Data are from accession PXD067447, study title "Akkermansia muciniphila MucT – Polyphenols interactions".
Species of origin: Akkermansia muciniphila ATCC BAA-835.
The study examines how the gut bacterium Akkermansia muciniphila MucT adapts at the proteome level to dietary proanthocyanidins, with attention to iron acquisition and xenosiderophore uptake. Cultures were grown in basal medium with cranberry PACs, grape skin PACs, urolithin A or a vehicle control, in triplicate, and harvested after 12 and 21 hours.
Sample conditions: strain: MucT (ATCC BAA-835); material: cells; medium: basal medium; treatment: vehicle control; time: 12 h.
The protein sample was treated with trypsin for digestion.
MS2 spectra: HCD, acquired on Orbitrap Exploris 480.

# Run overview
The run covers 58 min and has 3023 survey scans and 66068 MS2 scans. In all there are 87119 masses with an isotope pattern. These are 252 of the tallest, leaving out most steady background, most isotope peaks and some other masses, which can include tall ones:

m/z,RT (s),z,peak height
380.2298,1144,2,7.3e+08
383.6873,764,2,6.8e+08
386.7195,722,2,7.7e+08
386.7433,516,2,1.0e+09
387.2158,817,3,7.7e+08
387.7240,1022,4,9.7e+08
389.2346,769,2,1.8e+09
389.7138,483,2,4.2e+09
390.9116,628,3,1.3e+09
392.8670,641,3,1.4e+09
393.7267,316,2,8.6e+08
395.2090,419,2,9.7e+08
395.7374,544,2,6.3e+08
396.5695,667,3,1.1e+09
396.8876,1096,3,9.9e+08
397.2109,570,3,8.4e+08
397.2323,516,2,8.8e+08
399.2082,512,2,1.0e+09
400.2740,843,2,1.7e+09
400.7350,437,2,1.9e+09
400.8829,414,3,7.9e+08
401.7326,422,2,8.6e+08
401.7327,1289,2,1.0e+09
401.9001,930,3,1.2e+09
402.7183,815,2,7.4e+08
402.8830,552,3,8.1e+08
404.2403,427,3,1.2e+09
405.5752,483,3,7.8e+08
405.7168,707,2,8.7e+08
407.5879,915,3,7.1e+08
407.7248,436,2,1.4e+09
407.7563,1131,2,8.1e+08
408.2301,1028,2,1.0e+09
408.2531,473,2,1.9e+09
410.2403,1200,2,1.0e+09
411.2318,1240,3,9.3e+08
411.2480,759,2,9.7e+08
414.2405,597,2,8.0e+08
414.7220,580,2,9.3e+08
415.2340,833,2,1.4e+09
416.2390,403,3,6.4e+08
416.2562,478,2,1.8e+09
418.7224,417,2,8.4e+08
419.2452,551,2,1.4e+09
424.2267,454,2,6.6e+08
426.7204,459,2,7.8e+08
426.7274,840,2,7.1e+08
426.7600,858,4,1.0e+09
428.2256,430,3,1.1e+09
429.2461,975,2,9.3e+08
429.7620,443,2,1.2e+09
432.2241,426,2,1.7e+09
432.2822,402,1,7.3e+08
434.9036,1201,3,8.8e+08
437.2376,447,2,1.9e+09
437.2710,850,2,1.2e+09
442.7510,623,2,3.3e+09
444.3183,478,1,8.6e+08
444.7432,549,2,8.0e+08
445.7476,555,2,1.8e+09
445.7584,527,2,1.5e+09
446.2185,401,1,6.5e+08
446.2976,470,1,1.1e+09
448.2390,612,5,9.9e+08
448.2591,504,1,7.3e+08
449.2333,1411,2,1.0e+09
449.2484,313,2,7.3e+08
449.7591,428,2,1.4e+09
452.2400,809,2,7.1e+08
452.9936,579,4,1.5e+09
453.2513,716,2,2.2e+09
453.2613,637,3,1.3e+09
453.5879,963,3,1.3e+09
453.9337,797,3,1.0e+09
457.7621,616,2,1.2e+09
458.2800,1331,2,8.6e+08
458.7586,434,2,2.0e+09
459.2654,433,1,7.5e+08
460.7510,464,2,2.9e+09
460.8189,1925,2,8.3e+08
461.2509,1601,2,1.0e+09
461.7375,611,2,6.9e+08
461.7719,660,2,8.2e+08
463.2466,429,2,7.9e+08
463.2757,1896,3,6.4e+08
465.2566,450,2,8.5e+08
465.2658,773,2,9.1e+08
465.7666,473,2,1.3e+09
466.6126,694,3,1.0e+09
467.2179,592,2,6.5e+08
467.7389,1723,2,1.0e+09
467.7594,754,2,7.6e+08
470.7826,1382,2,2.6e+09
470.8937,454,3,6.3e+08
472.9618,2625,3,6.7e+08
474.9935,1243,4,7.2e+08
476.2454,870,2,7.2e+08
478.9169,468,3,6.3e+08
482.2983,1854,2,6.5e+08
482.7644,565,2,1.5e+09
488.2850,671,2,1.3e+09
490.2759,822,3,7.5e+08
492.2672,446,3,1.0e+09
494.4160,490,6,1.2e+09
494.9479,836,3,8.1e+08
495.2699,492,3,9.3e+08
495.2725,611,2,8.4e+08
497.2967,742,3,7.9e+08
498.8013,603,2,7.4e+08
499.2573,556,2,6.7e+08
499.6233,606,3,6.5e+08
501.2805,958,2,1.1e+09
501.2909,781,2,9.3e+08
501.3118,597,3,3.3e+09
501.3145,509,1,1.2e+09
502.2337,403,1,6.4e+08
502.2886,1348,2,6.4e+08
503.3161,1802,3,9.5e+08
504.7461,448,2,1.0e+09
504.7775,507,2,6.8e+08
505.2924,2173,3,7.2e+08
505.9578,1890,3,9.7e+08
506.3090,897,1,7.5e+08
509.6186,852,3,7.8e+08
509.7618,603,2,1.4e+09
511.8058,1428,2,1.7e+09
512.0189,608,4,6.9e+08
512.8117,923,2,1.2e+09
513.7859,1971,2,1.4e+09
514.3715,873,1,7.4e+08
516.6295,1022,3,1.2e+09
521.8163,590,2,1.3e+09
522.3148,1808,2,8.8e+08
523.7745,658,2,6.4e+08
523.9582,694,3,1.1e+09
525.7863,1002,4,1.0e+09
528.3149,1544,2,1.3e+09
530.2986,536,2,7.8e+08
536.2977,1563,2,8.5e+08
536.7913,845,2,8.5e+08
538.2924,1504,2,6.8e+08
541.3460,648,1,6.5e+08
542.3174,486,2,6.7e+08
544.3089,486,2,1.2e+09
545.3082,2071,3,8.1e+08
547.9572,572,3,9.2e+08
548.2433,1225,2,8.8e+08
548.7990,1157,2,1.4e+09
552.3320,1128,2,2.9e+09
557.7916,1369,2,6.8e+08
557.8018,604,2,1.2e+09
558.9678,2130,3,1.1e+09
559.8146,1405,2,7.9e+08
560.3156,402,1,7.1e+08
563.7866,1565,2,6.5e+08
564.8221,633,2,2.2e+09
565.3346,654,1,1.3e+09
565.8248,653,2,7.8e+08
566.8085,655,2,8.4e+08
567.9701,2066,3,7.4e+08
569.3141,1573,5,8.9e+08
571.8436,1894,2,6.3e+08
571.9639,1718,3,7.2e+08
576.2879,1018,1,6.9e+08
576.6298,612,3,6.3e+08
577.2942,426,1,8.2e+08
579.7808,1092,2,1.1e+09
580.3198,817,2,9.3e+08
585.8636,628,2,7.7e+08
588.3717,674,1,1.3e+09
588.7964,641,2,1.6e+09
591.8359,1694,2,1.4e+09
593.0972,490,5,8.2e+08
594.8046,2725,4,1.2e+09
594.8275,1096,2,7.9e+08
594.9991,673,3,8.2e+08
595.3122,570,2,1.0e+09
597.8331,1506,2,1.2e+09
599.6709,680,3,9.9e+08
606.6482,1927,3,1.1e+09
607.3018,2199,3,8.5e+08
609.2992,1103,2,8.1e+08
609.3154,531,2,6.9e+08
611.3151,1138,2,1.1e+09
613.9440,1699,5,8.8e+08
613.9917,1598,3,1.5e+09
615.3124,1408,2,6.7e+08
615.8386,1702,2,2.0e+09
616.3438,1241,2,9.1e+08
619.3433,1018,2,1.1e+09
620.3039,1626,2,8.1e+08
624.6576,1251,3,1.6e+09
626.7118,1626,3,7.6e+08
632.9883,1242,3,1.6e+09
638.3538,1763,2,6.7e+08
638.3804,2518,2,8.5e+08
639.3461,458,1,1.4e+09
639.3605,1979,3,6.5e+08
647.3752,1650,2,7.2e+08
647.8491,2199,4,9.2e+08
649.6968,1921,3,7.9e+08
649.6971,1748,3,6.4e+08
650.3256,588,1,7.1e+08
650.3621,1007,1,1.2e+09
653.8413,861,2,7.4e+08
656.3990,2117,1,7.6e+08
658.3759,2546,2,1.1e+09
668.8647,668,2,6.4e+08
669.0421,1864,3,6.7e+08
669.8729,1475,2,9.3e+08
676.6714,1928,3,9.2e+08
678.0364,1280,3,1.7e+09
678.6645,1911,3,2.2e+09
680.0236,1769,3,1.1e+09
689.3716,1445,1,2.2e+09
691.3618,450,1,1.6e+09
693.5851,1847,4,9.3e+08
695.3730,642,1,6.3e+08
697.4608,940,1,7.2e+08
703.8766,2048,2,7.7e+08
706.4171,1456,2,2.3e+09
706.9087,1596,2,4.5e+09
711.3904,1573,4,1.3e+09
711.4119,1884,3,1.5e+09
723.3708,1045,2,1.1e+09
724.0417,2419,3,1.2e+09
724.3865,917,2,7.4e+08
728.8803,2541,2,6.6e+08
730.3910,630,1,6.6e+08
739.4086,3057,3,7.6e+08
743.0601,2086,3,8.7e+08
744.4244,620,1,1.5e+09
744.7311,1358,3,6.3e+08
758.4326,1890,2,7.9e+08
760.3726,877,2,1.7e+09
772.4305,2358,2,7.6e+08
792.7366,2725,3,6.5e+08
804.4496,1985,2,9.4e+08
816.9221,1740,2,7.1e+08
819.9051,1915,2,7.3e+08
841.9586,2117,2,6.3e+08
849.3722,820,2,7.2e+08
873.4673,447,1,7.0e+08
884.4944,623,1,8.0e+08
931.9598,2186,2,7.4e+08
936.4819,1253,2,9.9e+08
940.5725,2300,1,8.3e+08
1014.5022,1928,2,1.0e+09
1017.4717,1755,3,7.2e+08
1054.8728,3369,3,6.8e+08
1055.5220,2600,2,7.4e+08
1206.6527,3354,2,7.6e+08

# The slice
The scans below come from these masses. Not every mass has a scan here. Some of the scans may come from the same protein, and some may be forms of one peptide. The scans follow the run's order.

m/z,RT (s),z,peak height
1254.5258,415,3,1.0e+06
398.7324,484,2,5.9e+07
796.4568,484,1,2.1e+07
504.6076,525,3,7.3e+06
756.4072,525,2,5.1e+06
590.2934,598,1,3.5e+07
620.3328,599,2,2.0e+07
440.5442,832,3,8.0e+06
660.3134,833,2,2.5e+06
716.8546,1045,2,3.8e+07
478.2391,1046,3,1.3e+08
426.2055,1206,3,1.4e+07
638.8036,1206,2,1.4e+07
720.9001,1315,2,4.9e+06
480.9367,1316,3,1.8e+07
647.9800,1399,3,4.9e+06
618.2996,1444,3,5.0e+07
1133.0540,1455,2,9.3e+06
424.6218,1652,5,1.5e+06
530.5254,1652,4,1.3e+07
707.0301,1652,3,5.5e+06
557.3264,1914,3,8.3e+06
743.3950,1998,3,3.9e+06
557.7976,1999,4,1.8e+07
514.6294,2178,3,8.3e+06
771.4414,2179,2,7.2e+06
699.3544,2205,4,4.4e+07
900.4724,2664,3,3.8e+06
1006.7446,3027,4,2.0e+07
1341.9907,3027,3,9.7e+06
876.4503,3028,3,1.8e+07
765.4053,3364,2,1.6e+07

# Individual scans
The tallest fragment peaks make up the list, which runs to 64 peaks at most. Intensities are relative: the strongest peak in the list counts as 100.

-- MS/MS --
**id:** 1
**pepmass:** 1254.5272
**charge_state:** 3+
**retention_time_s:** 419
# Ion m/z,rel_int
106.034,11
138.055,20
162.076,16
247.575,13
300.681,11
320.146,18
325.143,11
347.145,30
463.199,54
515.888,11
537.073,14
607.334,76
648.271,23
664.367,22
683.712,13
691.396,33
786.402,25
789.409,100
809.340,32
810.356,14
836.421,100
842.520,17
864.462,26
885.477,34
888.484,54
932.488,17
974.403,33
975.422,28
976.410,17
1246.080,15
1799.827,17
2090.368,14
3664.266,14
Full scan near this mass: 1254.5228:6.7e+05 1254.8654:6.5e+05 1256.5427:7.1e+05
Putative IDs: no peptide assigned

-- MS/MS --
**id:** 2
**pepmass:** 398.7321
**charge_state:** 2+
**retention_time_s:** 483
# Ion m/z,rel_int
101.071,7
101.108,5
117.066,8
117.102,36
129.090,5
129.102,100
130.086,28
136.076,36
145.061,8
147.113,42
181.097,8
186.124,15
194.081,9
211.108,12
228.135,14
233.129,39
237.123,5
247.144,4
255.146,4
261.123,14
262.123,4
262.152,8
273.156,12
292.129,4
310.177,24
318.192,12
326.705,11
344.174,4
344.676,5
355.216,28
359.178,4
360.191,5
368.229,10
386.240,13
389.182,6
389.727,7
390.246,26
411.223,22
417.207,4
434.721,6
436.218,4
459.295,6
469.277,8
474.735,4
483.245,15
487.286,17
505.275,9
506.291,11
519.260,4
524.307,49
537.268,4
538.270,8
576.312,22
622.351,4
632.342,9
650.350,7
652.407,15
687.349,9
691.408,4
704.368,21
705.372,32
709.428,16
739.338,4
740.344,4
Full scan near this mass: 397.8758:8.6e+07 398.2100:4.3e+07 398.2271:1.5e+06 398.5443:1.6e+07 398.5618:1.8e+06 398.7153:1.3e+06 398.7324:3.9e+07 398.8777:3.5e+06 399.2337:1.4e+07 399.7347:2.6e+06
Putative IDs: {"SGKLTYK": "confident"}
Marked peaks:
* 101.108 = Imm-K
* 117.066 = a2
* 129.102 = y1-H2O
* 130.086 = y1-NH3
* 136.076 = Imm-Y
* 145.061 = b2
* 147.113 = y1
* 186.124 = int(GK)
* 255.146 = b3-H2O
* 273.156 = b3
* 310.177 = y2
* 318.192 = y5-NH3²⁺
* 326.705 = y5²⁺
* 355.216 = y6²⁺
* 368.229 = b4-H2O
* 386.240 = b4
* 389.727 = precursor-H2O²⁺
* 411.223 = y3
* 459.295 = a5
* 469.277 = b5-H2O
* 487.286 = b5
* 524.307 = y4
* 632.342 = b6-H2O
* 650.350 = b6
* 652.407 = y5
* 691.408 = y6-H2O
* 709.428 = y6
Likely also present: VQPYQADSRK, charge 3, m/z 397.88; its peaks: b2 228.135, y3 390.246, y4 505.275, y5 576.312, b6 687.349, y6 704.368

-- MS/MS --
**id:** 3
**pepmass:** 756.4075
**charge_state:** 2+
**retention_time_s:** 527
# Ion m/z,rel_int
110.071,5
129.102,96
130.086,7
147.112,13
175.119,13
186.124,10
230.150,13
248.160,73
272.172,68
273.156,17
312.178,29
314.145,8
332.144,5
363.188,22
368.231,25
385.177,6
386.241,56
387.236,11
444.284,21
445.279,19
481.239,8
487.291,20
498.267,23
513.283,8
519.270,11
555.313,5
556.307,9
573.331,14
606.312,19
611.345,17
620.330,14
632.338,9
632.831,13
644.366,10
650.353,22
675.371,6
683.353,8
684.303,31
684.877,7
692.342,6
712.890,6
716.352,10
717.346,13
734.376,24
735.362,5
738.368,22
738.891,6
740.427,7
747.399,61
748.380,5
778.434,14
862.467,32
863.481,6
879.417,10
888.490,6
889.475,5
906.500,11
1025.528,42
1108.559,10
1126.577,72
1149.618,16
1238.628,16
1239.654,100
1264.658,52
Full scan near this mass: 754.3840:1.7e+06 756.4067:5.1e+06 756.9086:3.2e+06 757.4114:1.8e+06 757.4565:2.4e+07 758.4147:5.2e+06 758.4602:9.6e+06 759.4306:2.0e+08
Relative to scan 2, the neutral mass is about 715.35 Da heavier. Recurring here: scan 2's b3, b4, b5, b6 and y1. Shifted by that mass, divided by the ion's charge: scan 2's y2 to 1025.528 (y9 here), y3 to 1126.577 (y10 here), y4 to 1239.654 (y11 here), y6²⁺ to 712.890 (y13²⁺ here).
Putative IDs: {"SGKLTYKQSGVDTK": "confident"}
Marked peaks:
* 129.102 = y1-H2O
* 130.086 = y1-NH3
* 147.112 = y1
* 186.124 = int(GK)
* 230.150 = y2-H2O
* 248.160 = y2
* 273.156 = b3
* 363.188 = y3
* 368.231 = b4-H2O
* 386.241 = b4
* 487.291 = b5
* 519.270 = y5
* 606.312 = y6
* 620.330 = y11²⁺
* 632.338 = b6-H2O
* 632.831 = b12²⁺
* 650.353 = b6
* 675.371 = y12-H2O²⁺
* 683.353 = b13²⁺
* 712.890 = y13²⁺
* 716.352 = y7-H2O
* 717.346 = y7-NH3
* 734.376 = y7
* 747.399 = precursor-H2O²⁺
* 778.434 = b7
* 862.467 = y8
* 888.490 = b8-H2O
* 889.475 = b8-NH3
* 906.500 = b8
* 1025.528 = y9
* 1108.559 = y10-H2O
* 1126.577 = y10
* 1149.618 = b11
* 1239.654 = y11
* 1264.658 = b12

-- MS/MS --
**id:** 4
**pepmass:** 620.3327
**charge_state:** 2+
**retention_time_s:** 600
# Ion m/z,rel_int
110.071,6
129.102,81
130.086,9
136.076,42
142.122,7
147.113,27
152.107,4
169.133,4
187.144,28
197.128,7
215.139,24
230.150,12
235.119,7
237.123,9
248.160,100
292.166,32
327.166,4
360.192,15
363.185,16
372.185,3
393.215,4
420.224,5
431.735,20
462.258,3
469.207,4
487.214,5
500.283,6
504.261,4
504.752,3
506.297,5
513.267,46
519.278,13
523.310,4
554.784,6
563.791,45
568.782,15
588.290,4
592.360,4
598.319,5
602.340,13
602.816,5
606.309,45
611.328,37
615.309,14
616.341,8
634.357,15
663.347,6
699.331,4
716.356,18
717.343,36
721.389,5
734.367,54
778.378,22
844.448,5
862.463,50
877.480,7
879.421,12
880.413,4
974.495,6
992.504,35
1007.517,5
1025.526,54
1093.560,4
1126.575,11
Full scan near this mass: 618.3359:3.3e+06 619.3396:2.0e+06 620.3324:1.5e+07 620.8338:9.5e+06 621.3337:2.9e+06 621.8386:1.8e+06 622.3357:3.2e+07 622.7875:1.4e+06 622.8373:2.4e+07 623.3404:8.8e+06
Compared with scan 3, this peptide measures about 272.15 Da lighter. The peaks in common include scan 3's y2, y3, y5, y6, y7, y8, y9 and y10. Shifted by that mass: scan 3's b5 to 215.139 (b2 here), b7 to 506.297 (b4 here), b8 to 634.357 (b5 here), b11 to 877.480 (b8 here), b12 to 992.504 (b9 here).
Putative IDs: {"LTYKQSGVDTK": "confident"}
Marked peaks:
* 129.102 = y1-H2O
* 130.086 = y1-NH3
* 136.076 = Imm-Y
* 147.113 = y1
* 187.144 = a2
* 197.128 = b2-H2O
* 215.139 = b2
* 230.150 = y2-H2O
* 248.160 = y2
* 292.166 = int(YK)
* 360.192 = b3-H2O
* 363.185 = y3
* 372.185 = int(QSGV)
* 393.215 = int(TYK)
* 420.224 = int(YKQ)
* 431.735 = y8²⁺
* 462.258 = y4
* 504.261 = y9-H2O²⁺
* 504.752 = y9-NH3²⁺
* 506.297 = b4
* 513.267 = y9²⁺
* 519.278 = y5
* 554.784 = y10-H2O²⁺
* 563.791 = y10²⁺
* 606.309 = y6
* 611.328 = precursor-H2O²⁺
* 616.341 = b5-H2O
* 634.357 = b5
* 716.356 = y7-H2O
* 717.343 = y7-NH3
* 721.389 = b6
* 734.367 = y7
* 844.448 = y8-H2O
* 862.463 = y8
* 877.480 = b8
* 974.495 = b9-H2O
* 992.504 = b9
* 1007.517 = y9-H2O
* 1025.526 = y9
* 1093.560 = b10
* 1126.575 = y10

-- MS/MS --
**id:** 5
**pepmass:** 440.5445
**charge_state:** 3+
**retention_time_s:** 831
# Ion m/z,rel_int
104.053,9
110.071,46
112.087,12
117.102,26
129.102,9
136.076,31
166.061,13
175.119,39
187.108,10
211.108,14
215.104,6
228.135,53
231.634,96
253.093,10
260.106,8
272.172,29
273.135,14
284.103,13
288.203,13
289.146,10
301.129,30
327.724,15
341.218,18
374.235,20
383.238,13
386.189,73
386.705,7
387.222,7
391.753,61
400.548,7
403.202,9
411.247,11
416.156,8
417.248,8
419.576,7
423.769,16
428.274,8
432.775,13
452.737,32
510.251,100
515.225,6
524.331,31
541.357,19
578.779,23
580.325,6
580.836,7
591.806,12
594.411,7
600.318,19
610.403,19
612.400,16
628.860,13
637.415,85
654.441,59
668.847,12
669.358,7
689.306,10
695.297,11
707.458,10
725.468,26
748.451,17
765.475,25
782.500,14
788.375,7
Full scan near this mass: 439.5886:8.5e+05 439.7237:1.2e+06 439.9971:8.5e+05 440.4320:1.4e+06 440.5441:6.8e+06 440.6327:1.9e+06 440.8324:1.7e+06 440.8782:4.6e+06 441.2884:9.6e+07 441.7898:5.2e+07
Putative IDs: {"YHDVVEDMRR": "confident"}
Marked peaks:
* 104.053 = Imm-M
* 110.071 = Imm-H
* 112.087 = Imm-R-NH3
* 136.076 = Imm-Y
* 175.119 = y1
* 231.634 = y3²⁺
* 273.135 = a2
* 289.146 = y4²⁺
* 301.129 = b2
* 386.189 = y9³⁺
* 403.202 = y6²⁺
* 416.156 = b3
* 452.737 = y7²⁺
* 510.251 = y8²⁺
* 515.225 = b4
* 578.779 = y9²⁺
* 689.306 = y5-NH3
* 788.375 = y6-NH3

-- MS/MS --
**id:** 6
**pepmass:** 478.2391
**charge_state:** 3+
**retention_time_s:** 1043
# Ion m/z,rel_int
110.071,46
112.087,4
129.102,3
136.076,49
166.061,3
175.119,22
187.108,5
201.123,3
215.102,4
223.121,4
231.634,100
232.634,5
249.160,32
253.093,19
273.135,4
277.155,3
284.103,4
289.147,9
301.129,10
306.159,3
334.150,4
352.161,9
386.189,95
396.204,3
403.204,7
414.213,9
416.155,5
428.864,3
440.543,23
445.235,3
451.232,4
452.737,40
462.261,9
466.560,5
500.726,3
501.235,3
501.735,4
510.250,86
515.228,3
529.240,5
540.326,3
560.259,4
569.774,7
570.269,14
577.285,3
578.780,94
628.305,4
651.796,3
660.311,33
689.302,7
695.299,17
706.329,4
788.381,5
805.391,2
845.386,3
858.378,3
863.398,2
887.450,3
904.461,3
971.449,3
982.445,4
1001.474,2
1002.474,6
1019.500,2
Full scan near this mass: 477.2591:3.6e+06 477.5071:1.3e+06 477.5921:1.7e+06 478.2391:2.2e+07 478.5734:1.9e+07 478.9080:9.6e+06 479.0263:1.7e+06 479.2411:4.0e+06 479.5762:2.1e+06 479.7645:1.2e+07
Against scan 5, this peptide measures about 113.08 Da heavier. The peaks in common include that scan's y1, y3²⁺, y4²⁺, y6²⁺, y7²⁺, y8²⁺, y9²⁺ and y9³⁺. Shifted by that mass: scan 5's b2 to 414.213 (b3 here), b3 to 529.240 (b4 here), b4 to 628.305 (b5 here).
Putative IDs: {"LYHDVVEDMRR": "confident"}
Marked peaks:
* 110.071 = Imm-H
* 112.087 = Imm-R-NH3
* 136.076 = Imm-Y
* 175.119 = y1
* 187.108 = int(DV-CO)
* 215.102 = int(DV)
* 223.121 = y3-NH3²⁺
* 231.634 = y3²⁺
* 249.160 = a2
* 253.093 = int(HD)
* 273.135 = int(YH-CO)
* 277.155 = b2
* 289.147 = y4²⁺
* 301.129 = int(YH)
* 352.161 = int(HDV)
* 386.189 = y9³⁺
* 396.204 = b3-H2O
* 403.204 = y6²⁺
* 414.213 = b3
* 416.155 = int(YHD)
* 440.543 = y10³⁺
* 445.235 = y3-NH3
* 451.232 = int(HDVV)
* 452.737 = y7²⁺
* 462.261 = y3
* 501.735 = y8-NH3²⁺
* 510.250 = y8²⁺
* 515.228 = int(YHDV)
* 529.240 = b4
* 560.259 = y4-NH3
* 569.774 = y9-H2O²⁺
* 570.269 = y9-NH3²⁺
* 577.285 = y4
* 578.780 = y9²⁺
* 628.305 = b5
* 651.796 = y10-NH3²⁺
* 660.311 = y10²⁺
* 689.302 = y5-NH3
* 706.329 = y5
* 805.391 = y6
* 904.461 = y7
* 971.449 = b8
* 1001.474 = y8-H2O
* 1002.474 = y8-NH3
* 1019.500 = y8

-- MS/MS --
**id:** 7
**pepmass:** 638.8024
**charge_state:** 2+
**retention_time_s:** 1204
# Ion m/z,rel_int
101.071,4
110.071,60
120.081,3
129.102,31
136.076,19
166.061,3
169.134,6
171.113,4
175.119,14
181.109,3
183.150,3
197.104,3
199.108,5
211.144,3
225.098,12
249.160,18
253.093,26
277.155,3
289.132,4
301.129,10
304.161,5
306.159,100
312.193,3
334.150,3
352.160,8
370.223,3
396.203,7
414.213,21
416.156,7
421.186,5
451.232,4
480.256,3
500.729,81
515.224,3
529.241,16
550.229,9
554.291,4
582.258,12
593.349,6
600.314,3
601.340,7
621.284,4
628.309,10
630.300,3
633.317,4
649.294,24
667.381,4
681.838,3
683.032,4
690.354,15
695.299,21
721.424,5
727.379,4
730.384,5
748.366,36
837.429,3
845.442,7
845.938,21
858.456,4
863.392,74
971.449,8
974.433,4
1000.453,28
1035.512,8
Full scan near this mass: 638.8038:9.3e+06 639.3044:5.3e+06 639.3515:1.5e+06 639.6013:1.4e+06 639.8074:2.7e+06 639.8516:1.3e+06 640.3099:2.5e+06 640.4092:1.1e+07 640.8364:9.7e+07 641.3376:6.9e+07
Compared with scan 6, this peptide measures about 156.11 Da lighter. Recurring here: scan 6's b2, b3, b4, b5, b8 and y1. Shifted by that mass: scan 6's y3 to 306.159 (y2 here), y4 to 421.186 (y3 here), y5 to 550.229 (y4 here), y6 to 649.294 (y5 here), y7 to 748.366 (y6 here).
Putative IDs: {"LYHDVVEDMR": "confident"}
Marked peaks:
* 110.071 = Imm-H
* 136.076 = Imm-Y
* 175.119 = y1
* 225.098 = int(HD-CO)
* 249.160 = a2
* 253.093 = int(HD)
* 277.155 = b2
* 289.132 = y2-NH3
* 301.129 = int(YH)
* 306.159 = y2
* 352.160 = int(HDV)
* 396.203 = b3-H2O
* 414.213 = b3
* 416.156 = int(YHD)
* 421.186 = y3
* 451.232 = int(HDVV)
* 500.729 = y8²⁺
* 515.224 = int(YHDV)
* 529.241 = b4
* 550.229 = y4
* 582.258 = y9²⁺
* 600.314 = a5
* 628.309 = b5
* 649.294 = y5
* 727.379 = b6
* 748.366 = y6
* 863.392 = y7
* 971.449 = b8
* 1000.453 = y8

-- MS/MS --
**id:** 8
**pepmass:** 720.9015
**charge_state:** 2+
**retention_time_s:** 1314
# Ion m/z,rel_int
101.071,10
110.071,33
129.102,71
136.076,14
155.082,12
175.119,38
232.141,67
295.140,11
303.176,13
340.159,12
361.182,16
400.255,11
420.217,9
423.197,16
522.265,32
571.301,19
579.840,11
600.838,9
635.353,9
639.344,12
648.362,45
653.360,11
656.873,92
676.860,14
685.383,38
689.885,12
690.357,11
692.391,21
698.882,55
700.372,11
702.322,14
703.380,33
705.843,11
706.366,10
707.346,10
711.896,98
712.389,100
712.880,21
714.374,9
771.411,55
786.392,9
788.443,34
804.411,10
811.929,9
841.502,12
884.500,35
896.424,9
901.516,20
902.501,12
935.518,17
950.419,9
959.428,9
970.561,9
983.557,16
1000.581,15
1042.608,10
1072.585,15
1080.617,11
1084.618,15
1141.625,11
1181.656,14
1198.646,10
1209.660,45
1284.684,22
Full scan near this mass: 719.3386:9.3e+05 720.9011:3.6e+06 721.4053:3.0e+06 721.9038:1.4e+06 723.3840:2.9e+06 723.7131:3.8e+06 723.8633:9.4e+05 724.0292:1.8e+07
Putative IDs: {"AGPGGTVIGTLREGR": "confident"}
Marked peaks:
* 101.071 = a2
* 155.082 = int(GP)
* 175.119 = y1
* 232.141 = y2
* 340.159 = b5
* 361.182 = y3
* 423.197 = b6-H2O
* 522.265 = b7-H2O
* 579.840 = y11²⁺
* 635.353 = b8-H2O
* 648.362 = y13-NH3²⁺
* 653.360 = b8
* 656.873 = y13²⁺
* 676.860 = y14-NH3²⁺
* 685.383 = y14²⁺
* 711.896 = precursor-H2O²⁺
* 712.389 = precursor-NH3²⁺
* 771.411 = y7-NH3
* 788.443 = y7
* 884.500 = y8-NH3
* 901.516 = y8
* 983.557 = y9-NH3
* 1000.581 = y9
* 1080.617 = b12
* 1084.618 = y10-NH3
* 1141.625 = y11-NH3
* 1198.646 = y12-NH3
* 1209.660 = b13

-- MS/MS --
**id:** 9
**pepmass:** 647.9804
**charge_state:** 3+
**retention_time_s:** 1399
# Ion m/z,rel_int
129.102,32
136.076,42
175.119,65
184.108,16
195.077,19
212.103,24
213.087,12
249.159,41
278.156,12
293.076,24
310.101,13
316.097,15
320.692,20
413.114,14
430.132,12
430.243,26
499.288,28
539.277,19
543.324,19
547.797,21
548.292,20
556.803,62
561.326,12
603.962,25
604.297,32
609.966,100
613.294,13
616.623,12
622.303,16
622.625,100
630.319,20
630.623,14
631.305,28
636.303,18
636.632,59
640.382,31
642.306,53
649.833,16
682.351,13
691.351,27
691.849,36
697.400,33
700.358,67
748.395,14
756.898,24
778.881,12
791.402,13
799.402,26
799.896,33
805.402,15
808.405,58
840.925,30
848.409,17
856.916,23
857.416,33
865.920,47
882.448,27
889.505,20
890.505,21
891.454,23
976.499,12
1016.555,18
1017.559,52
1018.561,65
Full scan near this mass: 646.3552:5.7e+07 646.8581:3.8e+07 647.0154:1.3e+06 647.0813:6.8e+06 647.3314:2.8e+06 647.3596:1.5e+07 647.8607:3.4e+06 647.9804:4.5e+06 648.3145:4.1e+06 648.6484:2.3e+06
Putative IDs: {"NPDCITADDRVFYTRR": "confident"}
Marked peaks:
* 136.076 = Imm-Y
* 175.119 = y1
* 184.108 = a2
* 195.077 = b2-NH3
* 212.103 = b2
* 213.087 = int(PD)
* 310.101 = b3-NH3
* 316.097 = int(PDC)
* 413.114 = b4-NH3
* 499.288 = y7²⁺
* 547.797 = y8-H2O²⁺
* 548.292 = y8-NH3²⁺
* 556.803 = y8²⁺
* 609.966 = y15³⁺
* 642.306 = precursor-NH3³⁺
* 649.833 = y10²⁺
* 691.351 = y11-H2O²⁺
* 691.849 = y11-NH3²⁺
* 700.358 = y11²⁺
* 756.898 = y12²⁺
* 799.402 = y13-H2O²⁺
* 799.896 = y13-NH3²⁺
* 808.405 = y13²⁺
* 856.916 = y14-H2O²⁺
* 857.416 = y14-H2O²⁺ M+1
* 865.920 = y14²⁺
Likely also present: SALPHNKTQRFEAEATLGPLASPR, charge 4, m/z 648.60; its peaks: y4 430.243, y5 543.324, y6 640.382, y7 697.400

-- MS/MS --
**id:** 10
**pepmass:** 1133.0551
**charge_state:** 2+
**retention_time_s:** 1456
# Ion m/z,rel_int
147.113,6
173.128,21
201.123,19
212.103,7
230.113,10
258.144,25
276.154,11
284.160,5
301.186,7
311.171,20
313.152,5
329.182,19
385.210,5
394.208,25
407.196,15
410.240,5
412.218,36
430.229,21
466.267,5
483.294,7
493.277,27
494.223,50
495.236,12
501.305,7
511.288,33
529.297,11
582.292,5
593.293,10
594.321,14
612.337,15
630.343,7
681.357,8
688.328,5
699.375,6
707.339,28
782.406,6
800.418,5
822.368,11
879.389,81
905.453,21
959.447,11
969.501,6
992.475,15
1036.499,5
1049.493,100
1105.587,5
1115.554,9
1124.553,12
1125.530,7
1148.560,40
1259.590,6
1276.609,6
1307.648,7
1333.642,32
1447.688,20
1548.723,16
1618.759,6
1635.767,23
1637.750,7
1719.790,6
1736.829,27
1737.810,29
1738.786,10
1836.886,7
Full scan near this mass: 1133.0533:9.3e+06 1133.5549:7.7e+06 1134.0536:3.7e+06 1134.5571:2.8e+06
Putative IDs: {"TVGATVTSTNGQVGIGDNVSMEK": "confident"}
Marked peaks:
* 147.113 = y1
* 173.128 = a2
* 201.123 = b2
* 212.103 = int(GAT-H2O)
* 230.113 = int(GAT)
* 258.144 = b3
* 276.154 = y2
* 301.186 = a4
* 311.171 = b4-H2O
* 329.182 = b4
* 407.196 = y3
* 412.218 = b5-H2O
* 430.229 = b5
* 494.223 = y4
* 501.305 = a6
* 511.288 = b6-H2O
* 529.297 = b6
* 593.293 = y5
* 612.337 = b7-H2O
* 630.343 = b7
* 699.375 = b8-H2O
* 707.339 = y6
* 800.418 = b9-H2O
* 822.368 = y7
* 879.389 = y8
* 992.475 = y9
* 1049.493 = y10
* 1124.553 = precursor-NH3²⁺
* 1148.560 = y11
* 1259.590 = y12-NH3
* 1276.609 = y12
* 1333.642 = y13
* 1447.688 = y14
* 1548.723 = y15
* 1635.767 = y16
* 1719.790 = y17-NH3
* 1736.829 = y17

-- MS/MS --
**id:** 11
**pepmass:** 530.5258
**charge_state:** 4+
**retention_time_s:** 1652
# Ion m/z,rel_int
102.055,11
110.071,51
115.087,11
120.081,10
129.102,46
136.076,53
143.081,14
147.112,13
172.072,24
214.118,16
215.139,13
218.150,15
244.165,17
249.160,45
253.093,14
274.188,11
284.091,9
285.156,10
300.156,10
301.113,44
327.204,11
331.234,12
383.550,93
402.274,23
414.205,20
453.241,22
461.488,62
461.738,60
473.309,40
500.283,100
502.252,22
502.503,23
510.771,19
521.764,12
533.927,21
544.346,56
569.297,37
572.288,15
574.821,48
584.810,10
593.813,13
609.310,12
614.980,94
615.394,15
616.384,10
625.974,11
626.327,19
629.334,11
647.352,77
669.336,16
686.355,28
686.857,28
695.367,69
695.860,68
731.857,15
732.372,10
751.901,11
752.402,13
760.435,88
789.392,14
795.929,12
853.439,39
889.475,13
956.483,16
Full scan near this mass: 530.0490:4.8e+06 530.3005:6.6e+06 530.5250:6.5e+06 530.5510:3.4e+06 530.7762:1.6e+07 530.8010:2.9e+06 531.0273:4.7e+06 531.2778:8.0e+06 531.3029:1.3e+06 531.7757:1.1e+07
Against scan 6, this peptide measures about 686.38 Da heavier. Shifted by that mass, divided by the ion's charge: scan 6's y3²⁺ to 574.821 (y9²⁺ here), y7²⁺ to 795.929 (y13²⁺ here), y8²⁺ to 853.439 (y14²⁺ here), y9³⁺ to 614.980 (y15³⁺ here), y10³⁺ to 669.336 (y16³⁺ here).
Putative IDs: {"LYHDVVEDMRRFNVTPK": "probable"}
Marked peaks:
* 102.055 = Imm-E
* 110.071 = Imm-H
* 120.081 = Imm-F
* 129.102 = y1-H2O
* 136.076 = Imm-Y
* 147.112 = y1
* 244.165 = y2
* 249.160 = a2
* 327.204 = y3-H2O
* 383.550 = y9³⁺
* 461.488 = y15⁴⁺
* 461.738 = y15⁴⁺ M+1
* 502.252 = y16⁴⁺
* 502.503 = y16⁴⁺ M+1
* 569.297 = y14³⁺
* 574.821 = y9²⁺
* 614.980 = y15³⁺
* 625.974 = b15³⁺
* 669.336 = y16³⁺
* 795.929 = y13²⁺
* 853.439 = y14²⁺
Likely also present: NGELFPEVR, charge 2, m/z 530.78; its peaks: b2 172.072, y2 274.188, b3 301.113, y4 500.283, y5 647.352, y6 760.435, y7 889.475

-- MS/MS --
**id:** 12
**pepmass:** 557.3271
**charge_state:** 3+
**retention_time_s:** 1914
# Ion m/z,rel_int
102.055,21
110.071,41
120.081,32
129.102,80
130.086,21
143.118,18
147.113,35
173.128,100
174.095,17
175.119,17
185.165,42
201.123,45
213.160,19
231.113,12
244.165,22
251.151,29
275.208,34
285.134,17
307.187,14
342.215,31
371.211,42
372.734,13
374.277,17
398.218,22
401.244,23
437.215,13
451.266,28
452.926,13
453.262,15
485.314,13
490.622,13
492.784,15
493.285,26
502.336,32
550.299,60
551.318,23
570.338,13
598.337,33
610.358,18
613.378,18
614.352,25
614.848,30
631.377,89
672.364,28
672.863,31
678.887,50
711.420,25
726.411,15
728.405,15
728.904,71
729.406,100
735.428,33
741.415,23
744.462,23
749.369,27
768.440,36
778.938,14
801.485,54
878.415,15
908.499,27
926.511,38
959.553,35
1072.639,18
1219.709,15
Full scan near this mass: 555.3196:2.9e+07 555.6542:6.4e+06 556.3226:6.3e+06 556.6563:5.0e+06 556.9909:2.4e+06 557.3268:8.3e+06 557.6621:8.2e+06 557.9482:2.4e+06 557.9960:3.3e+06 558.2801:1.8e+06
Putative IDs: {"SLLHFLGTGLEQVKK": "confident"}
Marked peaks:
* 102.055 = Imm-E
* 110.071 = Imm-H
* 120.081 = Imm-F
* 129.102 = y1-H2O
* 130.086 = y1-NH3
* 147.113 = y1
* 173.128 = a2
* 201.123 = b2
* 251.151 = int(LH)
* 275.208 = y2
* 285.134 = int(HF)
* 307.187 = y5-H2O²⁺
* 372.734 = y6²⁺
* 374.277 = y3
* 398.218 = int(LHF)
* 401.244 = y7²⁺
* 451.266 = b4
* 452.926 = y12³⁺
* 453.262 = y12³⁺ M+1
* 485.314 = y4-NH3
* 490.622 = y13³⁺
* 502.336 = y4
* 551.318 = precursor-H2O³⁺
* 570.338 = a5
* 598.337 = b5
* 610.358 = y11²⁺
* 614.352 = y5-NH3
* 631.377 = y5
* 678.887 = y12²⁺
* 711.420 = b6
* 735.428 = y13²⁺
* 744.462 = y6
* 768.440 = b7
* 801.485 = y7
* 908.499 = b9-H2O
* 926.511 = b9
* 959.553 = y9
* 1072.639 = y10
* 1219.709 = y11

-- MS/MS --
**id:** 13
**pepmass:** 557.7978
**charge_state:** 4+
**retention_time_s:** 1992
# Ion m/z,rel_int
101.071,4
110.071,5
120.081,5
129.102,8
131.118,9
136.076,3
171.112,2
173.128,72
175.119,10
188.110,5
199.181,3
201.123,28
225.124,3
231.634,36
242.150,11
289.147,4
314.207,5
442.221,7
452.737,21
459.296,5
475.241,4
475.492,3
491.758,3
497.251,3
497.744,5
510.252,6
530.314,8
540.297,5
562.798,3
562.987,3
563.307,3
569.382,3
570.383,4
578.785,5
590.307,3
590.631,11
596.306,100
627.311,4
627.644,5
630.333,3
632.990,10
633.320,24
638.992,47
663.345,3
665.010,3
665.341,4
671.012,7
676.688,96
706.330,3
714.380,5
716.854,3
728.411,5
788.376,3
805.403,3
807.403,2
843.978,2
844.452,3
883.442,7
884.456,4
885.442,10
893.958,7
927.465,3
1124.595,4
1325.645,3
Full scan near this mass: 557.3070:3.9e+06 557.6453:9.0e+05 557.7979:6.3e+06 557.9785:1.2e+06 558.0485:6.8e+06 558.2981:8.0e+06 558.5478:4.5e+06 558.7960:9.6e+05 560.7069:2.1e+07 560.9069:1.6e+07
Compared with scan 6, this peptide measures about 795.47 Da heavier. Shared peaks include scan 6's y1, y3²⁺, y4²⁺, y5, y6, y7²⁺, y8²⁺ and y9²⁺.
Putative IDs: {"SLLQPTRLYHDVVEDMRR": "confident"}
Marked peaks:
* 101.071 = Imm-Q
* 110.071 = Imm-H
* 136.076 = Imm-Y
* 173.128 = a2
* 175.119 = y1
* 201.123 = b2
* 231.634 = y3²⁺
* 242.150 = int(LQ)
* 289.147 = y4²⁺
* 314.207 = b3
* 452.737 = y7²⁺
* 510.252 = y8²⁺
* 578.785 = y9²⁺
* 596.306 = y14³⁺
* 633.320 = b16³⁺
* 638.992 = y15³⁺
* 676.688 = y16³⁺
* 706.330 = y5
* 714.380 = y17³⁺
* 716.854 = y11²⁺
* 788.376 = y6-NH3
* 805.403 = y6
* 885.442 = y14-NH3²⁺
* 893.958 = y14²⁺

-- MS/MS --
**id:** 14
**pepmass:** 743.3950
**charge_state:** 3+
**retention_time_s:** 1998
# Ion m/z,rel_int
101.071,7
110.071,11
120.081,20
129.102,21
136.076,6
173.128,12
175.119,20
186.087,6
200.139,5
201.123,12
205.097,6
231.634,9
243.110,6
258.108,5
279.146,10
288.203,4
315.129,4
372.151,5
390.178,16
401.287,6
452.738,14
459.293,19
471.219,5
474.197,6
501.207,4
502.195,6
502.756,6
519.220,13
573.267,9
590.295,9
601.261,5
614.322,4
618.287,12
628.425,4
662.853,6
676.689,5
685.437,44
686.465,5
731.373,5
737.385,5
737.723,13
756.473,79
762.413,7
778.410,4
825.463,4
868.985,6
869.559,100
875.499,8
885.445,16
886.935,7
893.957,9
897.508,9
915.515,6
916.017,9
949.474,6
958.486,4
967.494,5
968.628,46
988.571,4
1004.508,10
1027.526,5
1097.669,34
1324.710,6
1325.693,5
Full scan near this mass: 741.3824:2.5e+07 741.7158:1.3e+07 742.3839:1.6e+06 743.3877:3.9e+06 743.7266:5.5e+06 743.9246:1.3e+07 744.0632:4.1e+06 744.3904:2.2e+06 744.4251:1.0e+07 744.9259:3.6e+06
The same neutral mass as scan 13, in a different charge state and at about the same time. Shared peaks include that scan's b2, y1, y3²⁺, y7²⁺, y14²⁺ and y16³⁺.
Putative IDs: {"SLLQPTRLYHDVVEDMRR": "probable"}
Marked peaks:
* 101.071 = Imm-Q
* 110.071 = Imm-H
* 136.076 = Imm-Y
* 173.128 = a2
* 175.119 = y1
* 201.123 = b2
* 231.634 = y3²⁺
* 452.738 = y7²⁺
* 662.853 = b11²⁺
* 676.689 = y16³⁺
* 737.385 = precursor-H2O³⁺
* 737.723 = precursor-NH3³⁺
* 885.445 = y14-NH3²⁺
* 893.957 = y14²⁺
* 949.474 = b16²⁺
* 1027.526 = b17²⁺
* 1324.710 = b11
Likely also present: FGGQEVIAGNIIIR, charge 2, m/z 743.92; its peaks: b2 205.097, y2 288.203, b4 390.178, y3 401.287, b5 519.220, b6 618.287, y6 685.437, b7 731.373, y7 756.473, y8 869.559, y9 968.628, y10 1097.669

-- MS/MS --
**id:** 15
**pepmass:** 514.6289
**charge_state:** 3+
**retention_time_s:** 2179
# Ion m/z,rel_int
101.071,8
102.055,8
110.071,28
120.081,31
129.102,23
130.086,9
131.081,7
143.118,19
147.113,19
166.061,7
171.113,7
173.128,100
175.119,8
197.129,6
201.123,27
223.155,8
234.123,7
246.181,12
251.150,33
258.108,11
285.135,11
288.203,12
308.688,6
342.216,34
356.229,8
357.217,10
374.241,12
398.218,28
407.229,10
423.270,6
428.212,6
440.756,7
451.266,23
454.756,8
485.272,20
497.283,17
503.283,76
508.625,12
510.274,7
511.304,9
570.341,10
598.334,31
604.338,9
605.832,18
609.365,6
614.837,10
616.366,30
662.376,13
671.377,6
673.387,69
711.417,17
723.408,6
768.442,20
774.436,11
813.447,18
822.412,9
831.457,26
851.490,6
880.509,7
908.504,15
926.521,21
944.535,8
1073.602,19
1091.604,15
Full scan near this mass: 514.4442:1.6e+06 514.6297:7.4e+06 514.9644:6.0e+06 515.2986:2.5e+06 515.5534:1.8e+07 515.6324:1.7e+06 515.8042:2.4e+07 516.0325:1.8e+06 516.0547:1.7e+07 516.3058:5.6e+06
Against scan 12, the neutral mass is about 128.09 Da lighter. Recurring here: scan 12's b2, b4, b5, b6, b7 and y1. Moved by the same mass, divided by the ion's charge: that scan's y3 to 246.181 (y2 here), y4 to 374.241 (y3 here), y5 to 503.283 (y4 here), y6 to 616.366 (y5 here), y6²⁺ to 308.688 (y5²⁺ here).
Putative IDs: {"SLLHFLGTGLEQVK": "confident"}
Marked peaks:
* 101.071 = Imm-Q
* 102.055 = Imm-E
* 110.071 = Imm-H
* 120.081 = Imm-F
* 129.102 = y1-H2O
* 130.086 = y1-NH3
* 143.118 = int(LG-CO)
* 147.113 = y1
* 171.113 = int(LG)
* 173.128 = a2
* 201.123 = b2
* 223.155 = int(LH-CO)
* 246.181 = y2
* 251.150 = int(LH)
* 258.108 = int(EQ)
* 285.135 = int(HF)
* 308.688 = y5²⁺
* 356.229 = y3-H2O
* 357.217 = y3-NH3
* 374.241 = y3
* 398.218 = int(LHF)
* 407.229 = y8-H2O²⁺
* 423.270 = a4
* 428.212 = int(GLEQ)
* 451.266 = b4
* 454.756 = b9-H2O²⁺
* 485.272 = y4-H2O
* 503.283 = y4
* 508.625 = precursor-H2O³⁺
* 511.304 = int(LLHF)
* 570.341 = a5
* 598.334 = b5
* 605.832 = y11-H2O²⁺
* 614.837 = y11²⁺
* 616.366 = y5
* 662.376 = y12-H2O²⁺
* 671.377 = y12²⁺
* 673.387 = y6
* 711.417 = b6
* 768.442 = b7
* 774.436 = y7
* 813.447 = y8-H2O
* 831.457 = y8
* 908.504 = b9-H2O
* 944.535 = y9
* 1073.602 = y10-H2O
* 1091.604 = y10

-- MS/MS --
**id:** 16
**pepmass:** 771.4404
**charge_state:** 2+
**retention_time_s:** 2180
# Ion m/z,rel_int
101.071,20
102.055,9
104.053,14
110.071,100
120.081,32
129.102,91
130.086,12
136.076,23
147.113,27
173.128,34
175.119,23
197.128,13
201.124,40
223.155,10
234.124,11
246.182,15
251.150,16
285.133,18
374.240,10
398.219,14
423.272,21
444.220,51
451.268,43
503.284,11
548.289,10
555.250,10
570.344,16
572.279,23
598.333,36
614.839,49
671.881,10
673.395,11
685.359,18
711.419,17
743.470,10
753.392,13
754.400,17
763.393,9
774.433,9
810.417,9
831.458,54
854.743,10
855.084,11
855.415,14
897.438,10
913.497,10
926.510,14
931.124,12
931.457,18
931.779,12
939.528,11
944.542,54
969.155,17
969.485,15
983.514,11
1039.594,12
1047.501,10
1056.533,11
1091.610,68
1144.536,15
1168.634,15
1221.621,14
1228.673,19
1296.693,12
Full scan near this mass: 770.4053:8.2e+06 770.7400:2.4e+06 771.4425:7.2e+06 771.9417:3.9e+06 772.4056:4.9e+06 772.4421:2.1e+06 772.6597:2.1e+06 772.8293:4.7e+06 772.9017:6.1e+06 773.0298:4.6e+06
Same neutral mass as scan 15, in a different charge state and at about the same time. The peaks in common include scan 15's y3, y4, y6, y7, y8, y9, y10 and y11²⁺.
Putative IDs: {"SLLHFLGTGLEQVK": "confident"}
Marked peaks:
* 101.071 = Imm-Q
* 102.055 = Imm-E
* 110.071 = Imm-H
* 120.081 = Imm-F
* 129.102 = y1-H2O
* 130.086 = y1-NH3
* 147.113 = y1
* 173.128 = a2
* 201.124 = b2
* 223.155 = int(LH-CO)
* 246.182 = y2
* 251.150 = int(LH)
* 285.133 = int(HF)
* 374.240 = y3
* 398.219 = int(LHF)
* 423.272 = a4
* 451.268 = b4
* 503.284 = y4
* 570.344 = a5
* 598.333 = b5
* 614.839 = y11²⁺
* 673.395 = y6
* 711.419 = b6
* 774.433 = y7
* 831.458 = y8
* 926.510 = b9
* 944.542 = y9
* 1039.594 = b10
* 1091.610 = y10
* 1168.634 = b11
* 1228.673 = y11
* 1296.693 = b12

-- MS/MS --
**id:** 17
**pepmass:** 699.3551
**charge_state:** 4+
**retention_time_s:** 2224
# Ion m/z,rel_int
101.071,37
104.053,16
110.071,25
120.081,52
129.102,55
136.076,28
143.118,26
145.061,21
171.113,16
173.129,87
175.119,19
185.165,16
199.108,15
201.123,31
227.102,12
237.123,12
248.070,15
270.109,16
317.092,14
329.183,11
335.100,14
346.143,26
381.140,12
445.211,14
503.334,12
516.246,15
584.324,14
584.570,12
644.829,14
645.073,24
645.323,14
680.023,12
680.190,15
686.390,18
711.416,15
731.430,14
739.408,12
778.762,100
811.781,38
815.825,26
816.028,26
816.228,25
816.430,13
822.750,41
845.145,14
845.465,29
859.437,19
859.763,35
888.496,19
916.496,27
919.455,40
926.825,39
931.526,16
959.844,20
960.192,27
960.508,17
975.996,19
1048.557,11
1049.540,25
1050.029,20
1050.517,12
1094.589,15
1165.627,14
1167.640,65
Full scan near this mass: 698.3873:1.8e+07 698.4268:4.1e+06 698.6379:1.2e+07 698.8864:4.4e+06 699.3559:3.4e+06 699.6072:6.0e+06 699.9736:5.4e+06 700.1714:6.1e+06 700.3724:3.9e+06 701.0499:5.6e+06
Putative IDs: {"TVQPGDVFIGYKSDSFHANGWSLIR": "probable"}
Marked peaks:
* 101.071 = Imm-Q
* 110.071 = Imm-H
* 120.081 = Imm-F
* 136.076 = Imm-Y
* 173.129 = a2
* 175.119 = y1
* 201.123 = b2
* 270.109 = int(PGD)
* 329.183 = b3
* 516.246 = int(PGDVF)
* 644.829 = b12-NH3²⁺
* 731.430 = y6
* 822.750 = y22³⁺
* 845.465 = y7
* 916.496 = y8
* 919.455 = y16²⁺
* 975.996 = y17²⁺
* 1049.540 = y18²⁺

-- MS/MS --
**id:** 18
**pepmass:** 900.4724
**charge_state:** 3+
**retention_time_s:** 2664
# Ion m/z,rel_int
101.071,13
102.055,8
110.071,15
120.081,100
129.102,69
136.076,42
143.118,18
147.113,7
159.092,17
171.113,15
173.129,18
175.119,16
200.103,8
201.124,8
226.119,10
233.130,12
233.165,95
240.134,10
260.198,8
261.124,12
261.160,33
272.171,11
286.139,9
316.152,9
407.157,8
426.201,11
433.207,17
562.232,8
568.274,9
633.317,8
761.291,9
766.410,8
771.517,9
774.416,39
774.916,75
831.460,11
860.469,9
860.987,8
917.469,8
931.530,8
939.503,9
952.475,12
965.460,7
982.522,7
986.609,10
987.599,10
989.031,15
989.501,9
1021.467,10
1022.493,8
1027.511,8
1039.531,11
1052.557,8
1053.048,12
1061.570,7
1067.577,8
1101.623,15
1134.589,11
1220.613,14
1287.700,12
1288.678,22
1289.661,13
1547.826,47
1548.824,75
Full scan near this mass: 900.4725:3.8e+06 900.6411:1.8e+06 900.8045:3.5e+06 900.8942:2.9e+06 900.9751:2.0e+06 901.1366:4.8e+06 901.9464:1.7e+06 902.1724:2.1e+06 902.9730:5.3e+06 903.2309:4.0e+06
Putative IDs: {"FLGDYGADLSIPYWDNTAAQKILK": "probable"}
Marked peaks:
* 101.071 = Imm-Q
* 120.081 = Imm-F
* 129.102 = y1-H2O
* 136.076 = Imm-Y
* 143.118 = int(LG-CO)
* 147.113 = y1
* 159.092 = Imm-W
* 171.113 = int(LG)
* 173.129 = int(LS-CO)
* 200.103 = int(AQ)
* 201.124 = int(LS)
* 233.130 = int(PY-CO)
* 233.165 = a2
* 260.198 = y2
* 261.124 = int(PY)
* 261.160 = b2
* 286.139 = int(LGD)
* 316.152 = int(DLS)
* 407.157 = int(DYGA)
* 433.207 = b4
* 562.232 = int(PYWD)
* 771.517 = y7
* 774.416 = y13²⁺
* 986.609 = y9
* 1021.467 = b10-H2O
* 1052.557 = y19²⁺
* 1101.623 = y10
* 1220.613 = b22²⁺
* 1287.700 = y11
* 1547.826 = y13
* 1548.824 = y13 M+1

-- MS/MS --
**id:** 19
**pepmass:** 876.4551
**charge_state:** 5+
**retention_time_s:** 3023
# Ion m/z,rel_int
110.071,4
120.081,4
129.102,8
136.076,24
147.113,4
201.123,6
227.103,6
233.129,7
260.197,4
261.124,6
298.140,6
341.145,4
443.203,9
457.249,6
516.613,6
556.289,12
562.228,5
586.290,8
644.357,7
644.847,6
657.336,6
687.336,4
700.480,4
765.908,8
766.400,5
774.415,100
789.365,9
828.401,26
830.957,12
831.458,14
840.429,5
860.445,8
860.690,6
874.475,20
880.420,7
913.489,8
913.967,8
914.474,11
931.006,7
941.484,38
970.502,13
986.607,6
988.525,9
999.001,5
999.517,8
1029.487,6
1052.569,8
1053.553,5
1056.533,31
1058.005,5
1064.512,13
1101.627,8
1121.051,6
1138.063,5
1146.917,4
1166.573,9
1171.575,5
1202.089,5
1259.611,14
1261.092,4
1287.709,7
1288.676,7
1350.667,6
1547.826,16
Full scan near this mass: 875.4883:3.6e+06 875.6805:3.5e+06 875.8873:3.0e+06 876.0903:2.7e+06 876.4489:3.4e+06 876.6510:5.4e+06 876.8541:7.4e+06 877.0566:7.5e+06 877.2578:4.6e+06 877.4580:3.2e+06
Compared with scan 18, this peptide measures about 1678.84 Da heavier. Recurring here: scan 18's y1, y2, y9, y10, y11, y13, y13²⁺ and y19²⁺.
Putative IDs: {"AYAHITGGGLPENLERFLGDYGADLSIPYWDNTAAQKILK": "confident"}
Marked peaks:
* 110.071 = Imm-H
* 120.081 = Imm-F
* 129.102 = y1-H2O
* 136.076 = Imm-Y
* 147.113 = y1
* 201.123 = int(LS)
* 227.103 = int(PE)
* 233.129 = int(PY-CO)
* 260.197 = y2
* 261.124 = int(PY)
* 341.145 = int(PEN)
* 443.203 = b4
* 516.613 = y13³⁺
* 556.289 = b5
* 562.228 = int(PYWD)
* 644.357 = y11²⁺
* 657.336 = b6
* 700.480 = y6
* 765.908 = y13-NH3²⁺
* 774.415 = y13²⁺
* 828.401 = b9
* 830.957 = y14²⁺
* 831.458 = y14²⁺ M+1
* 840.429 = b16²⁺
* 874.475 = y15²⁺
* 913.489 = a10
* 913.967 = b17²⁺
* 914.474 = b17²⁺ M+1
* 931.006 = y16²⁺
* 941.484 = b10
* 970.502 = b18²⁺
* 986.607 = y9
* 988.525 = y17²⁺
* 1052.569 = y19²⁺
* 1056.533 = b20²⁺
* 1101.627 = y10
* 1138.063 = b21²⁺
* 1166.573 = b22²⁺
* 1202.089 = b23²⁺
* 1259.611 = b24²⁺
* 1287.709 = y11
* 1350.667 = b26-H2O²⁺
* 1547.826 = y13

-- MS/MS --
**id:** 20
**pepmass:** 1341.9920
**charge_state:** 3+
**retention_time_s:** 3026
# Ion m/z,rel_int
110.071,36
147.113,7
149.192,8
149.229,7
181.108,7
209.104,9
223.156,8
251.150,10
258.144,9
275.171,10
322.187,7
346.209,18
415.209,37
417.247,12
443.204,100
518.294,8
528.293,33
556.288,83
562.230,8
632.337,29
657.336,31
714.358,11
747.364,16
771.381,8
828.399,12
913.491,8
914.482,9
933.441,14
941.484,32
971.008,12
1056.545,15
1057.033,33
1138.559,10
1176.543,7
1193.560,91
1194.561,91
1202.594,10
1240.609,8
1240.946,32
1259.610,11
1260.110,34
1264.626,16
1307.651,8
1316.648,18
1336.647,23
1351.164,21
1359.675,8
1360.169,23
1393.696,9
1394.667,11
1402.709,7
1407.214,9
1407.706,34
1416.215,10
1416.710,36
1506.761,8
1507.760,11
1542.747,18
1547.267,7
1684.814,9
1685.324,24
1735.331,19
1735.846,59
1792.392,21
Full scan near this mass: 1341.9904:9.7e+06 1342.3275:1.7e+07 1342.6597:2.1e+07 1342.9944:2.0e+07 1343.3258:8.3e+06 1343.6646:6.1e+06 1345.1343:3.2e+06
Against scan 19, the neutral mass is about 354.28 Da lighter. Shared peaks include scan 19's b4, b5, b6, b9, b10, b24²⁺ and y1. Shifted by that mass: scan 19's y9 to 632.337 (y6 here), y11 to 933.441 (y8 here), y13 to 1193.560 (y10 here).
Putative IDs: {"AYAHITGGGLPENLERFLGDYGADLSIPYWDNTAAQK": "confident"}
Marked peaks:
* 110.071 = Imm-H
* 147.113 = y1
* 181.108 = int(AH-CO)
* 209.104 = int(AH)
* 223.156 = int(HI-CO)
* 251.150 = int(HI)
* 258.144 = y2-NH3
* 275.171 = y2
* 322.187 = int(AHI)
* 346.209 = y3
* 415.209 = a4
* 417.247 = y4
* 443.204 = b4
* 518.294 = y5
* 528.293 = a5
* 556.288 = b5
* 562.230 = int(PYWD)
* 632.337 = y6
* 657.336 = b6
* 714.358 = b7
* 747.364 = y7
* 771.381 = b8
* 828.399 = b9
* 913.491 = a10
* 933.441 = y8
* 941.484 = b10
* 1176.543 = y10-NH3
* 1193.560 = y10
* 1194.561 = y10 M+1
* 1259.610 = b24²⁺
* 1416.215 = b27²⁺
* 1506.761 = y13
* 1507.760 = y13 M+1

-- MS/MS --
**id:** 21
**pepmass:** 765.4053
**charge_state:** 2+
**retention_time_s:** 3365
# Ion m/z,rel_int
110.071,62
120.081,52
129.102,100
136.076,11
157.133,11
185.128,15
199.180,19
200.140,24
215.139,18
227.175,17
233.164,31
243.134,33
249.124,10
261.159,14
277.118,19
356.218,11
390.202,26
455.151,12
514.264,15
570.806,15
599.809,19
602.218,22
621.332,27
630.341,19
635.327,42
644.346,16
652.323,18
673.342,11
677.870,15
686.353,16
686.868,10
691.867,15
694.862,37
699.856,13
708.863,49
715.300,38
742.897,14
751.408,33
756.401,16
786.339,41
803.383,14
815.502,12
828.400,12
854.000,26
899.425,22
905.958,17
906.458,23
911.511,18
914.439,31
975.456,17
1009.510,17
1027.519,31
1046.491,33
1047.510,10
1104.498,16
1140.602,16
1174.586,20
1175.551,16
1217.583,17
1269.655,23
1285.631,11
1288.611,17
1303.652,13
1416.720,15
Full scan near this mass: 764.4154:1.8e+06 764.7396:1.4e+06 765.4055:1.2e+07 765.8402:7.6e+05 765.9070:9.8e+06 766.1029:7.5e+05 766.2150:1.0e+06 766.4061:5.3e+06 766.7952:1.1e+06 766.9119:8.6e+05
Putative IDs: unassigned

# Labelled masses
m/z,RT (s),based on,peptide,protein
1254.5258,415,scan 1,unassigned,-
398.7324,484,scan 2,SGKLTYK,Phosphoribosylformylglycinamidine cyclo-ligase (B2UNI3)
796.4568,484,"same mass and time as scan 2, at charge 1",SGKLTYK,Phosphoribosylformylglycinamidine cyclo-ligase (B2UNI3)
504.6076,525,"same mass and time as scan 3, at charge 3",SGKLTYKQSGVDTK,Phosphoribosylformylglycinamidine cyclo-ligase (B2UNI3)
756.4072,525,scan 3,SGKLTYKQSGVDTK,Phosphoribosylformylglycinamidine cyclo-ligase (B2UNI3)
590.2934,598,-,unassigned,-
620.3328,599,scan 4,LTYKQSGVDTK,Phosphoribosylformylglycinamidine cyclo-ligase (B2UNI3)
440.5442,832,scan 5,YHDVVEDMRR,Phosphoribosylformylglycinamidine cyclo-ligase (B2UNI3)
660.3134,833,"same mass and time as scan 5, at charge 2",YHDVVEDMRR,Phosphoribosylformylglycinamidine cyclo-ligase (B2UNI3)
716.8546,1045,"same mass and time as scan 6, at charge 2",LYHDVVEDMRR,Phosphoribosylformylglycinamidine cyclo-ligase (B2UNI3)
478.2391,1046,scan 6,LYHDVVEDMRR,Phosphoribosylformylglycinamidine cyclo-ligase (B2UNI3)
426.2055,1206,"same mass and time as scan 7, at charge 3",LYHDVVEDMR,Phosphoribosylformylglycinamidine cyclo-ligase (B2UNI3)
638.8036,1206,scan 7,LYHDVVEDMR,Phosphoribosylformylglycinamidine cyclo-ligase (B2UNI3)
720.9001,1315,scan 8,AGPGGTVIGTLREGR,Phosphoribosylformylglycinamidine cyclo-ligase (B2UNI3)
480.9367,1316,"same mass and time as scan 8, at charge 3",AGPGGTVIGTLREGR,Phosphoribosylformylglycinamidine cyclo-ligase (B2UNI3)
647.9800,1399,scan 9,NPDCITADDRVFYTRR,site-specific DNA-methyltransferase (adenine-specific) (B2UNK3)
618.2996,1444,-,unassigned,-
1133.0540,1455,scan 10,TVGATVTSTNGQVGIGDNVSMEK,Outer membrane autotransporter barrel domain protein (B2UPY9)
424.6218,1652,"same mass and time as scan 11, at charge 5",LYHDVVEDMRRFNVTPK,Phosphoribosylformylglycinamidine cyclo-ligase (B2UNI3)
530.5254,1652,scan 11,LYHDVVEDMRRFNVTPK,Phosphoribosylformylglycinamidine cyclo-ligase (B2UNI3)
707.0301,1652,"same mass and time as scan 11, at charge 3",LYHDVVEDMRRFNVTPK,Phosphoribosylformylglycinamidine cyclo-ligase (B2UNI3)
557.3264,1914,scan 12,SLLHFLGTGLEQVKK,site-specific DNA-methyltransferase (adenine-specific) (B2UNK3)
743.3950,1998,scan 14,SLLQPTRLYHDVVEDMRR,Phosphoribosylformylglycinamidine cyclo-ligase (B2UNI3)
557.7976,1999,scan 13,SLLQPTRLYHDVVEDMRR,Phosphoribosylformylglycinamidine cyclo-ligase (B2UNI3)
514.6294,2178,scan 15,SLLHFLGTGLEQVK,site-specific DNA-methyltransferase (adenine-specific) (B2UNK3)
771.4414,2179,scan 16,SLLHFLGTGLEQVK,site-specific DNA-methyltransferase (adenine-specific) (B2UNK3)
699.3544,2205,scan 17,TVQPGDVFIGYKSDSFHANGWSLIR,Phosphoribosylformylglycinamidine cyclo-ligase (B2UNI3)
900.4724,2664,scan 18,FLGDYGADLSIPYWDNTAAQKILK,Phosphoribosylformylglycinamidine cyclo-ligase (B2UNI3)
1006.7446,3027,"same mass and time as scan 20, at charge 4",AYAHITGGGLPENLERFLGDYGADLSIPYWDNTAAQK,Phosphoribosylformylglycinamidine cyclo-ligase (B2UNI3)
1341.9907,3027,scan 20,AYAHITGGGLPENLERFLGDYGADLSIPYWDNTAAQK,Phosphoribosylformylglycinamidine cyclo-ligase (B2UNI3)
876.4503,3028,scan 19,AYAHITGGGLPENLERFLGDYGADLSIPYWDNTAAQKILK,Phosphoribosylformylglycinamidine cyclo-ligase (B2UNI3)
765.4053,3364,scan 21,unassigned,-

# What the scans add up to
- Scans 2, 3, 4, 5, 6, 7, 8, 11, 13, 14, 17, 18, 19 and 20: 13 peptides of Phosphoribosylformylglycinamidine cyclo-ligase (Amuc_0457, B2UNI3). These scans cover residues 2-15, 174-198, 215-278 and 310-324 of its 333 residues.
- Scans 9, 12, 15 and 16: 3 peptides of site-specific DNA-methyltransferase (adenine-specific) (Amuc_1905, B2UNK3). These scans cover residues 21-35 and 121-136 of its 364 residues.